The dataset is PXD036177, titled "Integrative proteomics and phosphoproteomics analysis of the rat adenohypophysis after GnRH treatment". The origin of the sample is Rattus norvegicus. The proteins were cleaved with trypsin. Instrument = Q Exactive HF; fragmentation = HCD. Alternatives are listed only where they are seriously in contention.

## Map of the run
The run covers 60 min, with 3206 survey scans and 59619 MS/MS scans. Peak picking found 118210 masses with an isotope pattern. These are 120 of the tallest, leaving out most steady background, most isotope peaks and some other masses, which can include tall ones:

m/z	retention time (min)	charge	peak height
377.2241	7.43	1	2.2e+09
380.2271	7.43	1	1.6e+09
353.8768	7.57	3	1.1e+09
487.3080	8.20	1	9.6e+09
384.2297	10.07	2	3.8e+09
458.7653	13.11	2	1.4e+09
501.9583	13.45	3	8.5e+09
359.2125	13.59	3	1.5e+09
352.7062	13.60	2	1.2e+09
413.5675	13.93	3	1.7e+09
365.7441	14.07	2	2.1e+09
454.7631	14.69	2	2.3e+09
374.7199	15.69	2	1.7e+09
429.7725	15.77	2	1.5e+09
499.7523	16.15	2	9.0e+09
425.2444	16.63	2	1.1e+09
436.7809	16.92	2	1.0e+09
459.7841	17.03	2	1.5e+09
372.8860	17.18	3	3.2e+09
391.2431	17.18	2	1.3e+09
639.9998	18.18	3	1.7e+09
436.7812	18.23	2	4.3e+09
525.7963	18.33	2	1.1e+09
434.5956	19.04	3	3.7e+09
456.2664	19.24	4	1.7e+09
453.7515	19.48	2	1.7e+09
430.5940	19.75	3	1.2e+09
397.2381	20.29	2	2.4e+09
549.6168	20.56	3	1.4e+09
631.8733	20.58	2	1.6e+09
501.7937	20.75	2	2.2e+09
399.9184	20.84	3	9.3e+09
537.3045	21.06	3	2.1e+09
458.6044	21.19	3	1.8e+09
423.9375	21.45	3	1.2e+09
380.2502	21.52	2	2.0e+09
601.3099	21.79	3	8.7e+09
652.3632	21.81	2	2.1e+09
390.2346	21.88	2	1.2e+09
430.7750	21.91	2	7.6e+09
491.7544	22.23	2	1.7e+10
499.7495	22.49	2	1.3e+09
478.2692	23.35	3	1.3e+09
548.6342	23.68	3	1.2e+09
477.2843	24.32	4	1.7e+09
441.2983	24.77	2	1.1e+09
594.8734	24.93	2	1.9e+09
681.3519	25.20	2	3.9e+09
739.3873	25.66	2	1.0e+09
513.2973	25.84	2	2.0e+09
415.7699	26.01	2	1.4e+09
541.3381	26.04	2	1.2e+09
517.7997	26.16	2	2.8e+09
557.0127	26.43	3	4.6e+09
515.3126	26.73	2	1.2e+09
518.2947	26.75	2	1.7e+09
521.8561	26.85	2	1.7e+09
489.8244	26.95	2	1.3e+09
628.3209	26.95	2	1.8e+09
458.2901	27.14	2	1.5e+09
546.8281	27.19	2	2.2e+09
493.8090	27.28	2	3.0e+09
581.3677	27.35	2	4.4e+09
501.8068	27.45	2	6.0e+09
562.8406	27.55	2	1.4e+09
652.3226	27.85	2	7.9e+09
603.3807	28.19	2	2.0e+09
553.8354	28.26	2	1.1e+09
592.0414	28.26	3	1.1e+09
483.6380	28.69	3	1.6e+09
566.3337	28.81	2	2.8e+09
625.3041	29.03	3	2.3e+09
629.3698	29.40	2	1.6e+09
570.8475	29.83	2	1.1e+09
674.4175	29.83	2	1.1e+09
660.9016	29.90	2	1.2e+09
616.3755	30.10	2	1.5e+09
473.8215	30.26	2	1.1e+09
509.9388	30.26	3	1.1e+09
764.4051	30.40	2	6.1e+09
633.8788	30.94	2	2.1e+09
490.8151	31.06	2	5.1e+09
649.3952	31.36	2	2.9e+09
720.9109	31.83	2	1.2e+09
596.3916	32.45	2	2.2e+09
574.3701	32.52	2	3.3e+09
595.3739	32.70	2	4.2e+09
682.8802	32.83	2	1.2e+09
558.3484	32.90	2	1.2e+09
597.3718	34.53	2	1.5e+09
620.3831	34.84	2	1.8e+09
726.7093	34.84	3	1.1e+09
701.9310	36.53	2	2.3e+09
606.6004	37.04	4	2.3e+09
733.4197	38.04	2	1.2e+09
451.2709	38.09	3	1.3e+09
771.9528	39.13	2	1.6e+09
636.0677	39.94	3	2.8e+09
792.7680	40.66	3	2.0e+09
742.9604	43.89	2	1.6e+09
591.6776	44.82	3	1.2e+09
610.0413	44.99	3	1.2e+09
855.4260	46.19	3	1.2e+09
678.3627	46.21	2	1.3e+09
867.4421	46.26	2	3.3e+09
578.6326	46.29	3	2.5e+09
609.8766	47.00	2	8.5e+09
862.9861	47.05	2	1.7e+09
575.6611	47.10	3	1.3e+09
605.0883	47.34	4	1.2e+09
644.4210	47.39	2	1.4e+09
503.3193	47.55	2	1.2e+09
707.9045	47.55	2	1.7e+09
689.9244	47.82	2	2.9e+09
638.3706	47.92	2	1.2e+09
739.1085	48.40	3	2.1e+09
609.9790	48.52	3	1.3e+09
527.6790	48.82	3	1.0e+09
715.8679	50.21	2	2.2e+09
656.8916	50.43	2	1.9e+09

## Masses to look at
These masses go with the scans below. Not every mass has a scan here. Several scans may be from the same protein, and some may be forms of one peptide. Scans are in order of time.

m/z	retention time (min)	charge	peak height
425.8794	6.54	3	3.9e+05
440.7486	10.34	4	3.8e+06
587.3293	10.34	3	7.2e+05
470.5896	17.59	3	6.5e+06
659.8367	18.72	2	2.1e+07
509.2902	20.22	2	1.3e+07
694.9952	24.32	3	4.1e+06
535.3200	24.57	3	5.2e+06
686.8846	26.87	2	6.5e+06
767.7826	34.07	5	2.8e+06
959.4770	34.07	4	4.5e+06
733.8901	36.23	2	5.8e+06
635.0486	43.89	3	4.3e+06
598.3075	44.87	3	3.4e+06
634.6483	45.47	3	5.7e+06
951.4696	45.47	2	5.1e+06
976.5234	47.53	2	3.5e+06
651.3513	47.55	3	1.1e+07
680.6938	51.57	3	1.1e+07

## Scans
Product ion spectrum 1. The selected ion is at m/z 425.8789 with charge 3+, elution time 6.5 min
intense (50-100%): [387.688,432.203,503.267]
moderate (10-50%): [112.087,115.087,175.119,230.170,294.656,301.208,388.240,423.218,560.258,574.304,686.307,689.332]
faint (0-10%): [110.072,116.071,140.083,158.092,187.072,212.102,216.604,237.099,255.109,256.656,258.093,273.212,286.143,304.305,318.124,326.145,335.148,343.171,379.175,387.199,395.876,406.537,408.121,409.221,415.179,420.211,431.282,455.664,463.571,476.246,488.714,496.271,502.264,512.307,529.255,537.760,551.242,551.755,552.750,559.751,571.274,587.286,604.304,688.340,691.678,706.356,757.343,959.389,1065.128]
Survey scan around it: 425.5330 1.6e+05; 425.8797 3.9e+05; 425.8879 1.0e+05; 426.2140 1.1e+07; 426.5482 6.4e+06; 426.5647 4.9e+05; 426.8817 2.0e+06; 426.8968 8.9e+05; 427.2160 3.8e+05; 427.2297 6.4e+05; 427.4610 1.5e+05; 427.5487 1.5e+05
Proposed peptide: no confident match

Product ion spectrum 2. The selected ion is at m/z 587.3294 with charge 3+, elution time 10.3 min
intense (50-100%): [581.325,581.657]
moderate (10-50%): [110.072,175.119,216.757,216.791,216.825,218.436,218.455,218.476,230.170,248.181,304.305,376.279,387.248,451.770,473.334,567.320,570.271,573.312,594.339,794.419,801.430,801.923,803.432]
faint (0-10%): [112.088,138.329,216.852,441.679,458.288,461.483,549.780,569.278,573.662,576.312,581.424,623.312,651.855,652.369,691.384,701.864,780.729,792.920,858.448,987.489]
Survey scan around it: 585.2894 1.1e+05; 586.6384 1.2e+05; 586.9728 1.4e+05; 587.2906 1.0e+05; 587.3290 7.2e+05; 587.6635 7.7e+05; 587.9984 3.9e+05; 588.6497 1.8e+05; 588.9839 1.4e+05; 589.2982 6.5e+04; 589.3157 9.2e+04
Proposed peptide: [+229.1629]-VEDREEGSRPK[+229.1629] [firm, 98%]
Annotated peaks:
112.088,Imm-R-NH3
230.170,tag ion
376.279,y1+
387.248,y5++
451.770,y6++
458.288,b2+
473.334,y2+
573.312,b3+
581.325,prec-H2O+++
581.657,prec-NH3+++
594.339,y8++
651.855,y9++
858.448,b5+
987.489,b6+

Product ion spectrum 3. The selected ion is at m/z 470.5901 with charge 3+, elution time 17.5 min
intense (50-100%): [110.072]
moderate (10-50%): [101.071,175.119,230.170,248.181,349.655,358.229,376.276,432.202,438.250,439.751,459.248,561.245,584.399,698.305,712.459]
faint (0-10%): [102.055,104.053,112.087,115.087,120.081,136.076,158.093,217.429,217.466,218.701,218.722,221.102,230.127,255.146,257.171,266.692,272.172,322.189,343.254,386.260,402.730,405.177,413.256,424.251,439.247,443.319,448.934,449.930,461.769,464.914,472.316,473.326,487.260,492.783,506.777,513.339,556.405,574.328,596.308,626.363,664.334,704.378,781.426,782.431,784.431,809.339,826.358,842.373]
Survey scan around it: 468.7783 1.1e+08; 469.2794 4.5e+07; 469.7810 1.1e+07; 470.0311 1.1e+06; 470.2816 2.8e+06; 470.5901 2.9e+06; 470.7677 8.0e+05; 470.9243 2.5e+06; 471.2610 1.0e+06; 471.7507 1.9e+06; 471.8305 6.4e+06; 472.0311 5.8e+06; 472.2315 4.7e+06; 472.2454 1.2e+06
Proposed peptide: [+229.1629]-QLLQHEC[+57.0215]PR [firm, 99%]
Annotated peaks:
101.071,Imm-Q
102.055,Imm-E
110.072,Imm-H
112.087,Imm-R-NH3
158.093,y1-NH3+
175.119,y1+
230.170,tag ion
255.146,y2-NH3+
272.172,y2+
349.655,y5++
358.229,b1+
432.202,y3+
443.319,a2+
464.914,prec-NH3+++
556.405,a3+
561.245,y4+
584.399,b3+
698.305,y5+
712.459,b4+
809.339,y6-NH3+
826.358,y6+

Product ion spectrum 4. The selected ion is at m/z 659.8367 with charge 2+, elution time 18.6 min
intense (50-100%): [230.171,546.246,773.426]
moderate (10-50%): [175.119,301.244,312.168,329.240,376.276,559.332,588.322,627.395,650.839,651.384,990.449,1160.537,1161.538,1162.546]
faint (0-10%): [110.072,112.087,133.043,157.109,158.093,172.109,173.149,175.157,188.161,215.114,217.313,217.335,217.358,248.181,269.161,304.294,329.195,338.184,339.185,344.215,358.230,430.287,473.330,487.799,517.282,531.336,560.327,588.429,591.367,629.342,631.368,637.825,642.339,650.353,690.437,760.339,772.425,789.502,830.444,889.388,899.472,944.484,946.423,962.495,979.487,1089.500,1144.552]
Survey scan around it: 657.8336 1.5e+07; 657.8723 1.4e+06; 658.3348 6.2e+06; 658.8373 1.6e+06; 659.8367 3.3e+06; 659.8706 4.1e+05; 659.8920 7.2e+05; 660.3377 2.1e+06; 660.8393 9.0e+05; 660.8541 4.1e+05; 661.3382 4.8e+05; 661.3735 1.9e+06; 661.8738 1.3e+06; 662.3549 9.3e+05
Proposed peptide: [+229.1629]-VTEVDGC[+57.0215]PGR [firm, 99%]
Annotated peaks:
112.087,Imm-R-NH3
133.043,Imm-C(cam)
157.109,y1-H2O+
158.093,y1-NH3+
175.119,y1+
215.114,y2-NH3+
230.171,tag ion
301.244,a1+
312.168,y3-NH3+
329.195,y3+
329.240,b1+
430.287,b2+
531.336,a3+
546.246,y5+
559.332,b3+
650.839,prec-H2O++
760.339,y7+
773.426,b5+
830.444,b6+
889.388,y8+
1144.552,b9+

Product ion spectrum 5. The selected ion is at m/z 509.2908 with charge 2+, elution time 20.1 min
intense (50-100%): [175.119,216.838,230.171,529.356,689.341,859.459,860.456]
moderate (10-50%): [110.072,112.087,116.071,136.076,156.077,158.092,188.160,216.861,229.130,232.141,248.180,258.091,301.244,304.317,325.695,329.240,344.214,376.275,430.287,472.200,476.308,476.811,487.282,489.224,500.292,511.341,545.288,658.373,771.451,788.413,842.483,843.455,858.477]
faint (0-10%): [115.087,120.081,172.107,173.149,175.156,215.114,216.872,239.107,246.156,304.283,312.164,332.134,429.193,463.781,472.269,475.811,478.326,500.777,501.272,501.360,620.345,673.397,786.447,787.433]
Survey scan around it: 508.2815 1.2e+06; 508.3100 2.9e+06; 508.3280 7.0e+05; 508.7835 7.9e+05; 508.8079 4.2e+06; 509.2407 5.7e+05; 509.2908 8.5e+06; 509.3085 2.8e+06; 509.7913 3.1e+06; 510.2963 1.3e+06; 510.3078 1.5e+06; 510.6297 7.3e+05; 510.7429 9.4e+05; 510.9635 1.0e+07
Proposed peptide: [+229.1629]-VTVPC[+57.0215]GR [good, 90%]
Annotated peaks:
112.087,Imm-R-NH3
158.092,y1-NH3+
175.119,y1+
215.114,y2-NH3+
230.171,tag ion
232.141,y2+
301.244,a1+
329.240,b1+
430.287,b2+
472.200,y4-NH3+
489.224,y4+
500.777,prec-NH3++
501.360,a3+
511.341,b3-H2O+
529.356,b3+
689.341,y6+
786.447,b5+
843.455,b6+

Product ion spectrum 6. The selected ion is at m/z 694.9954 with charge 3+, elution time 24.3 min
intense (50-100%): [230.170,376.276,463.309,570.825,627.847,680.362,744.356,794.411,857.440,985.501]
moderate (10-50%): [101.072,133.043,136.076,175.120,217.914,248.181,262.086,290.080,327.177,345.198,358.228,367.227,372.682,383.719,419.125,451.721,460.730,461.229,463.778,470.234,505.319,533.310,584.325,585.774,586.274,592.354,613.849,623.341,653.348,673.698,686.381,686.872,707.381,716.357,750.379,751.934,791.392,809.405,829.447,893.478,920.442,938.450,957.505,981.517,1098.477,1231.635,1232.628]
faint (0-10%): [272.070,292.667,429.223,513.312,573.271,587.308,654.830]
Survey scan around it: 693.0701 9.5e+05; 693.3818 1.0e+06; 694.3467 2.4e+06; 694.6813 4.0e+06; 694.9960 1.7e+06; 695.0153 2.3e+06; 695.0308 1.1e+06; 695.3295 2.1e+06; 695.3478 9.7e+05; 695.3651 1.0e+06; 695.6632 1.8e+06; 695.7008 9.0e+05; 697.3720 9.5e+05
Proposed peptide: [+229.1629]-AGPEC[+57.0215]LQC[+57.0215]EEGC[+57.0215]SK[+229.1629] [firm, 99%]
Annotated peaks:
101.072,Imm-Q
133.043,Imm-C(cam)
230.170,tag ion
358.228,b2+
376.276,y1+
419.125,internal C[+57.0215]EE
463.309,y2+
584.325,b4+
623.341,y3+
680.362,y4+
716.357,a5+
744.356,b5+
791.392,y5-H2O+
809.405,y5+
829.447,a6+
857.440,b6+
920.442,y6-H2O+
938.450,y6+
957.505,a7+
985.501,b7+
1098.477,y7+
Apparently also in the isolation window: [+229.1629]-HYGYTSYSVSDSEK[+229.1629], 3+, precursor 694.35. Ions: y2+ 505.319, y3+ 592.354, y4+ 707.381, b4+ 750.379, y5+ 794.411, y6+ 893.478

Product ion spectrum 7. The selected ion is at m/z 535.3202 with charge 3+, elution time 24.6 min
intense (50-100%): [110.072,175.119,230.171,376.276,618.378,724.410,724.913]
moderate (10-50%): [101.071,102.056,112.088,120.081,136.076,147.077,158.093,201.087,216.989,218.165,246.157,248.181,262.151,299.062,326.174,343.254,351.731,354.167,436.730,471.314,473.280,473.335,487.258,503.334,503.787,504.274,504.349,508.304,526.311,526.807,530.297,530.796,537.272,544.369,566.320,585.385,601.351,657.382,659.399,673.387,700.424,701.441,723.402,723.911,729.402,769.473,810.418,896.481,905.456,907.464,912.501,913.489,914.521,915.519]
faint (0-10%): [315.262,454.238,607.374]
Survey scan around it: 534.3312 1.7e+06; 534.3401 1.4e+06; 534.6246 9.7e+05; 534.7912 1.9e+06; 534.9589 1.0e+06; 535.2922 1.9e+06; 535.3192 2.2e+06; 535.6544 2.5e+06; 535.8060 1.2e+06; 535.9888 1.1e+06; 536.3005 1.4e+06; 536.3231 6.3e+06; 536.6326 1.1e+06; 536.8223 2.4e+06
Proposed peptide: [+229.1629]-K[+229.1629]WGDDAPK[+229.1629] [good, 90%]
Annotated peaks:
230.171,tag ion
376.276,y1+
473.280,b4++
473.335,y2+
530.796,b5++
544.369,y3+
566.320,b6++
659.399,y4+

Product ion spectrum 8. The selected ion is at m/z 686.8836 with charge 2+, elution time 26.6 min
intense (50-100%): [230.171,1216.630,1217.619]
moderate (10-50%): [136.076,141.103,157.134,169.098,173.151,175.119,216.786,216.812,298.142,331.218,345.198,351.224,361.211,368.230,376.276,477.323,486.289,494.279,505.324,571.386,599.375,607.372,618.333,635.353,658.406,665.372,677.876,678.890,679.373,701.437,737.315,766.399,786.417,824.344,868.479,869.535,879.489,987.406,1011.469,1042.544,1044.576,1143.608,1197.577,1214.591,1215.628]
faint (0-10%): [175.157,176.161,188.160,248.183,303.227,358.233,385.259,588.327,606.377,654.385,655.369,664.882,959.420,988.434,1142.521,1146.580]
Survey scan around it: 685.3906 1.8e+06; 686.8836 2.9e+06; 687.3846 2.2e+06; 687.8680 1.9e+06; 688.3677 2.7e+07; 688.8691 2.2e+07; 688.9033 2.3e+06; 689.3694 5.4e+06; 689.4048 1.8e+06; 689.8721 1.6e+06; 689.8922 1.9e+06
Proposed peptide: [+229.1629]-TYLC[+57.0215]ETK[+229.1629] [firm, 99%]
Annotated peaks:
136.076,Imm-Y
230.171,tag ion
303.227,a1+
331.218,b1+
376.276,y1+
477.323,y2+
494.279,b2+
606.377,y3+
607.372,b3+
677.876,prec-H2O++
766.399,y4+
879.489,y5+
1042.544,y6+

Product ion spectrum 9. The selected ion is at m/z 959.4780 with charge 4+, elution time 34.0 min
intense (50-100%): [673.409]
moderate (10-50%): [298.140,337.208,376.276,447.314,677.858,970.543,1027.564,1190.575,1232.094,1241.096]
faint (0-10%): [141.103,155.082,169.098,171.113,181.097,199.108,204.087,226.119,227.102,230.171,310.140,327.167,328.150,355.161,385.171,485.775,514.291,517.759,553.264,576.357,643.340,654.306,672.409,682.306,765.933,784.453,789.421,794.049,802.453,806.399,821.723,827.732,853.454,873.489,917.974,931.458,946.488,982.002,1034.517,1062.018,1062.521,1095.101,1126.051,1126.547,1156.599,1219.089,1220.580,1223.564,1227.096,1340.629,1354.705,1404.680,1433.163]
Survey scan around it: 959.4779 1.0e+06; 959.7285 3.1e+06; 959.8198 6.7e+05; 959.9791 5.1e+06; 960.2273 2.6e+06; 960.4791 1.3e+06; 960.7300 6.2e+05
Proposed peptide: [+229.1629]-FHEYLDADK[+229.1629]QEGAC[+57.0215]QETPTEGPAEPEAK[+229.1629] [firm, 99%]
Annotated peaks:
141.103,internal PA-CO
155.082,internal GP
169.098,internal PA
171.113,internal TP-CO
181.097,internal TP-H2O
199.108,internal TP
226.119,internal GPA
227.102,internal EP
230.171,tag ion
298.140,internal PAE
310.140,internal ETP-H2O
328.150,internal ETP
337.208,y4++
355.161,internal EGPA
376.276,y1+
385.171,internal PTEG
447.314,y2+
485.775,y7++
517.759,b6++
553.264,internal PTEGPA
576.357,y3+
643.340,b3+
673.409,y4+
677.858,y11++
789.421,b9++
794.049,b16+++
802.453,y5+
806.399,b4+
827.732,b17+++
853.454,b10++
873.489,y6+
917.974,b11++
946.488,b12++
970.543,y7+
982.002,b13++
1027.564,y8+
1034.517,b6+
1062.018,b14++
1062.521,b14++ M+1
1126.051,b15++
1126.547,b15++ M+1
1156.599,y9+
1190.575,b16++
1220.580,b8+
1232.094,b17-H2O++
1241.096,b17++
1354.705,y11+
1433.163,b21++

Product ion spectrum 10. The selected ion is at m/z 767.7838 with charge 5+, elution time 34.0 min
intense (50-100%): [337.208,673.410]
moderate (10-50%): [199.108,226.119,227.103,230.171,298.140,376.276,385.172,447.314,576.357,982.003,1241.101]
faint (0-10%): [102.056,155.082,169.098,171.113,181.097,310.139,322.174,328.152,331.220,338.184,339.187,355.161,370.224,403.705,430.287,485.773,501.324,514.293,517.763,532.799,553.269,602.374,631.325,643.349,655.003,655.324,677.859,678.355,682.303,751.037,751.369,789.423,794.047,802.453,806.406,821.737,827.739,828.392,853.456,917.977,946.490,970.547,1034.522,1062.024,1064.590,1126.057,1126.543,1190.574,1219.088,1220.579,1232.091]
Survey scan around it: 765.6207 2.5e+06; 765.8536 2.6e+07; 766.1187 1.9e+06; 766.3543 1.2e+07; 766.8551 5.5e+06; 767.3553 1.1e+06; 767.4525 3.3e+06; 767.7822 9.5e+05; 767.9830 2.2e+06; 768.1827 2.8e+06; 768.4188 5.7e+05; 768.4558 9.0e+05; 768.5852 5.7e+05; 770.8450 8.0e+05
Same neutral mass as scan 9, at another charge and at about the same time. The peaks in common include that scan's y2+, y3+, y4+, y4++, y5+, y7+, y7++ and y11++.
Proposed peptide: [+229.1629]-FHEYLDADK[+229.1629]QEGAC[+57.0215]QETPTEGPAEPEAK[+229.1629] [firm, 99%]
Annotated peaks:
102.056,Imm-E
155.082,internal GP
169.098,internal PA
171.113,internal TP-CO
181.097,internal TP-H2O
199.108,internal TP
226.119,internal GPA
227.103,internal EP
230.171,tag ion
298.140,internal PAE
310.139,internal ETP-H2O
322.174,b3++
328.152,internal ETP
337.208,y4++
355.161,internal EGPA
376.276,y1+
385.172,internal PTEG
403.705,b4++
430.287,y2-NH3+
447.314,y2+
485.773,y7++
514.293,b2+
517.763,b6++
576.357,y3+
631.325,b12+++
643.349,b3+
655.003,b13+++
673.410,y4+
677.859,y11++
678.355,y11++ M+1
751.037,b15+++
751.369,b15+++ M+1
789.423,b9++
794.047,b16+++
802.453,y5+
806.406,b4+
827.739,b17+++
853.456,b10++
917.977,b11++
946.490,b12++
970.547,y7+
982.003,b13++
1034.522,b6+
1062.024,b14++
1126.057,b15++
1190.574,b16++
1220.579,b8+
1232.091,b17-H2O++
1241.101,b17++

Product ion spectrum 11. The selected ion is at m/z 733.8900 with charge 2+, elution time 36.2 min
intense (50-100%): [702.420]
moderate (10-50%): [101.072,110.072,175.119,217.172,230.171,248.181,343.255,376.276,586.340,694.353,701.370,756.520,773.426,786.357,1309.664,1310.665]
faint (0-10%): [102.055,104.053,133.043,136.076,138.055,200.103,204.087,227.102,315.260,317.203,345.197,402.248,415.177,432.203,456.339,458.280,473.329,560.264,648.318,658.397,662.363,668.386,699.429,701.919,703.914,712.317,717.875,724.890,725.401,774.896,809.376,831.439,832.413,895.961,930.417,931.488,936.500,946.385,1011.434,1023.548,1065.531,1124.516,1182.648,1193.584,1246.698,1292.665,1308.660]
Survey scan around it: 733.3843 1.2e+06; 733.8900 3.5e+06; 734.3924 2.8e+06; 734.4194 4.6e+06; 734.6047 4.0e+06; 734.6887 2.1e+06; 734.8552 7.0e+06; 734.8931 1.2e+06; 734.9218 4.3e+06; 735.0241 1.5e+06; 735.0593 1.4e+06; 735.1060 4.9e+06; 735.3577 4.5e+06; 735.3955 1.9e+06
Proposed peptide: [+229.1629]-LLSDDYEQVR [firm, 99%]
Annotated peaks:
101.072,Imm-Q
102.055,Imm-E
136.076,Imm-Y
175.119,y1+
230.171,tag ion
315.260,a1+
343.255,b1+
402.248,y3+
456.339,b2+
658.397,b4+
694.353,y5+
724.890,prec-H2O++
773.426,b5+
809.376,y6+
936.500,b6+
1011.434,y8+
1065.531,b7+
1124.516,y9+
1193.584,b8+
1292.665,b9+
Apparently also in the isolation window: [+229.1629]-VEQLPSGLEHDNLEAQC[+57.0215]PEQPC[+57.0215]R, 4+, precursor 734.60. Ions: y3+ 432.203, b2+ 458.280, y4+ 560.264, b3+ 586.340, b4+ 699.429, y6+ 786.357, y7+ 946.385

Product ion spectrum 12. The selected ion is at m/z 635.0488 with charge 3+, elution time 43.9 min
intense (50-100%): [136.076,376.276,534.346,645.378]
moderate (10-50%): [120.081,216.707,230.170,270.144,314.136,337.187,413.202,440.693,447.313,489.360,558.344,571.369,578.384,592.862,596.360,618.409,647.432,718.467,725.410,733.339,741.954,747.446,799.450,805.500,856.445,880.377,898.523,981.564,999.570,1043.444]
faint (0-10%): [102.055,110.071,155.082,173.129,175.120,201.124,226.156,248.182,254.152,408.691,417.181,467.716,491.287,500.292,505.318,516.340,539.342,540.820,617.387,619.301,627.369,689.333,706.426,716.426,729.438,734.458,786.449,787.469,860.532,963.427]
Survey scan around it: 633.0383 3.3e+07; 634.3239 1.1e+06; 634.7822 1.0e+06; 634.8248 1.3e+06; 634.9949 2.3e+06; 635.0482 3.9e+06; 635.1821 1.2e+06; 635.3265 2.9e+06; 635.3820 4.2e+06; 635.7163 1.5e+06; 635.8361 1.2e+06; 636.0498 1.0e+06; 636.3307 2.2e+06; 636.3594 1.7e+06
Proposed peptide: [+229.1629]-TNLSPGVTVSALSAK[+229.1629] [firm, 99%]
Annotated peaks:
155.082,internal PG
173.129,internal LS-CO
201.124,internal LS
230.170,tag ion
254.152,internal PGV
376.276,y1+
447.313,y2+
516.340,y3-H2O+
534.346,y3+
558.344,b3+
617.387,a4+
627.369,b4-H2O+
645.378,b4+
647.432,y4+
718.467,y5+
725.410,b5-NH3+
799.450,b6+
805.500,y6+
898.523,b7+
981.564,b8-H2O+
999.570,b8+

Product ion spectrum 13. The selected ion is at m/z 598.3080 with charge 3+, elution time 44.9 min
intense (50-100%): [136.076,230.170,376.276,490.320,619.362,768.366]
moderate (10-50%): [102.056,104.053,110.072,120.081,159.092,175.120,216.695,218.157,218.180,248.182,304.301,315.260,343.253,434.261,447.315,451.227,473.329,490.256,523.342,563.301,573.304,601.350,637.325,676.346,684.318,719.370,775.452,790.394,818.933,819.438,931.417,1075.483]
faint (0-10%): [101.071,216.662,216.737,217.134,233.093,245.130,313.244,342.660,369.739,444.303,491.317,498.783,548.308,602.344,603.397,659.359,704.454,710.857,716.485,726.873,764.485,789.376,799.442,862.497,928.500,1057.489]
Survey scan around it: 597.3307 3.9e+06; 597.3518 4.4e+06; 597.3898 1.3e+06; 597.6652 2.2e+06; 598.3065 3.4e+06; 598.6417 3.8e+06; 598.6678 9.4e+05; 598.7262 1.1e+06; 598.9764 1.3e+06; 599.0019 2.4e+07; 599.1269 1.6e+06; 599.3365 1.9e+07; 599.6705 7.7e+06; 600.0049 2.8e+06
Proposed peptide: [+229.1629]-MEFMYSGVENK[+229.1629] [firm, 99%]
Annotated peaks:
102.056,Imm-E
104.053,Imm-M
120.081,Imm-F
136.076,Imm-Y
230.170,tag ion
376.276,y1+
490.256,b2+
490.320,y2+
601.350,y3-H2O+
602.344,y3-NH3+
619.362,y3+
637.325,b3+
768.366,b4+
775.452,y5+
862.497,y6+
931.417,b5+
1075.483,b7+

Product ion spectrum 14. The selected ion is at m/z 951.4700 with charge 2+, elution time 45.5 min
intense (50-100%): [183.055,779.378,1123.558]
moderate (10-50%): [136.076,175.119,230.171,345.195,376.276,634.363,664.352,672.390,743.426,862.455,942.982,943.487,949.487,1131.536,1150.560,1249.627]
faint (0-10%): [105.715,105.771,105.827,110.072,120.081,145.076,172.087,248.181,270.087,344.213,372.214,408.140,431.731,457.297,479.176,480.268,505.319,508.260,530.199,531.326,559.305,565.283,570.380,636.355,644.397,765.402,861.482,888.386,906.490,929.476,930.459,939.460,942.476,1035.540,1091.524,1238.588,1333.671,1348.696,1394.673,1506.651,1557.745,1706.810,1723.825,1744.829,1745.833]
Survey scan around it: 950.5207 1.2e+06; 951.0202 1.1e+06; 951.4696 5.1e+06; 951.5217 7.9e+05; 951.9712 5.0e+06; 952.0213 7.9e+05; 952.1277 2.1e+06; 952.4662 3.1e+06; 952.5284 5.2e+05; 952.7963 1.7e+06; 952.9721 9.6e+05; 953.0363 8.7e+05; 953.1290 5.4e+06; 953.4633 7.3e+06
Proposed peptide: [+229.1629]-DYGVDPSQFSGTLMR [firm, 99%]
Annotated peaks:
120.081,Imm-F
136.076,Imm-Y
175.119,y1+
230.171,tag ion
345.195,b1+
480.268,a2+
508.260,b2+
559.305,y5-H2O+
565.283,b3+
636.355,a4+
664.352,b4+
779.378,b5+
1091.524,b8+
1123.558,y10+
1238.588,b9+
1394.673,y13+
1557.745,y14+

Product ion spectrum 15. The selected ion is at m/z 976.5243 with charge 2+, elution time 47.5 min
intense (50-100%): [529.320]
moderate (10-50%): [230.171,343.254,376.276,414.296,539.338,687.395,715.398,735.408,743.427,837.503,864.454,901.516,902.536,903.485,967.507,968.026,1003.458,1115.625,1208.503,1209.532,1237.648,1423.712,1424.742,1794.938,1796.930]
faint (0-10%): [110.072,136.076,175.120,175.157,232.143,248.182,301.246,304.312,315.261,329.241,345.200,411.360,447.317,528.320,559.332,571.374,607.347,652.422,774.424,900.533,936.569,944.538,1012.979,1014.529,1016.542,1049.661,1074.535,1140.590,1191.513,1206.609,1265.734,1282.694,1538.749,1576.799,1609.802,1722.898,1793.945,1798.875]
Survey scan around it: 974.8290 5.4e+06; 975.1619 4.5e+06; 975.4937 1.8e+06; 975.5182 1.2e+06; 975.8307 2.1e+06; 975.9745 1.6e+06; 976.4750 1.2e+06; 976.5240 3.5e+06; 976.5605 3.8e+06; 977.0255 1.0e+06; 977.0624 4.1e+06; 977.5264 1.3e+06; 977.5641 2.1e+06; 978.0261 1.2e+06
Proposed peptide: [+229.1629]-LADWPYIEQC[+57.0215]AK[+229.1629] [firm, 99%]
Annotated peaks:
136.076,Imm-Y
230.171,tag ion
315.261,a1+
343.254,b1+
376.276,y1+
414.296,b2+
447.317,y2+
529.320,b3+
607.347,y3+
715.398,b4+
735.408,y4+
864.454,y5+
967.507,prec-H2O++
968.026,prec-NH3++
1140.590,y7+
1237.648,y8+
1423.712,y9+
1538.749,y10+
1609.802,y11+

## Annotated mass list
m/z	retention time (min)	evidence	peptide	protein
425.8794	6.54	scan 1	unknown	-
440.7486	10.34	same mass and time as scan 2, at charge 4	[+229.1629]-VEDREEGSRPK[+229.1629]	Zfp598
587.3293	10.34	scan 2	[+229.1629]-VEDREEGSRPK[+229.1629]	Zfp598
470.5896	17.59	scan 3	[+229.1629]-QLLQHEC[+57.0215]PR	Zfp598
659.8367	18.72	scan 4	[+229.1629]-VTEVDGC[+57.0215]PGR	Nfxl1
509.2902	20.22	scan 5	[+229.1629]-VTVPC[+57.0215]GR	Nfxl1
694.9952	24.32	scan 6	[+229.1629]-AGPEC[+57.0215]LQC[+57.0215]EEGC[+57.0215]SK[+229.1629]	Nfxl1
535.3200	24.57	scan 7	[+229.1629]-K[+229.1629]WGDDAPK[+229.1629]	Ints4
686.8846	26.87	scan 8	[+229.1629]-TYLC[+57.0215]ETK[+229.1629]	Nfxl1
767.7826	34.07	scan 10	[+229.1629]-FHEYLDADK[+229.1629]QEGAC[+57.0215]QETPTEGPAEPEAK[+229.1629]	Dus3l
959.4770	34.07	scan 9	[+229.1629]-FHEYLDADK[+229.1629]QEGAC[+57.0215]QETPTEGPAEPEAK[+229.1629]	Dus3l
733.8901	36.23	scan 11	[+229.1629]-LLSDDYEQVR	Ints4
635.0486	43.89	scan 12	[+229.1629]-TNLSPGVTVSALSAK[+229.1629]	Mavs
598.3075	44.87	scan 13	[+229.1629]-MEFMYSGVENK[+229.1629]	Ints4
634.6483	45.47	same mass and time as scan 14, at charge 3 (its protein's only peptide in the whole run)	[+229.1629]-DYGVDPSQFSGTLMR	Pptc7 (rests on one peptide)
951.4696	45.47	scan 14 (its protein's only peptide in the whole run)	[+229.1629]-DYGVDPSQFSGTLMR	Pptc7 (rests on one peptide)
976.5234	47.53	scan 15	[+229.1629]-LADWPYIEQC[+57.0215]AK[+229.1629]	Dus3l
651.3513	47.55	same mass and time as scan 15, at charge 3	[+229.1629]-LADWPYIEQC[+57.0215]AK[+229.1629]	Dus3l
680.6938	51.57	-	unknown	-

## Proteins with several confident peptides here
- Scans 2 and 3: 2 peptides of RING-type E3 ubiquitin transferase (Zfp598, D3ZR64). These scans cover residues 110-118 and 361-371 of its 905 residues.
- Scans 4, 5, 6 and 8: 4 peptides of Nuclear transcription factor, X-box binding-like 1 (Nfxl1, F1LNF3). These scans cover residues 471-477, 543-549, 690-699 and 748-761 of its 965 residues.
- Scans 7, 11 and 13: 3 peptides of Integrator complex subunit 4 (Ints4, A0ABK0LSN0). These scans cover residues 274-283, 387-394 and 741-751 of its 997 residues.
- Scans 9, 10 and 15: 2 peptides of tRNA-dihydrouridine(47) synthase [NAD(P)(+)]-like (Dus3l, Q3KRC5). These scans cover residues 40-67 and 466-477 of its 640 residues.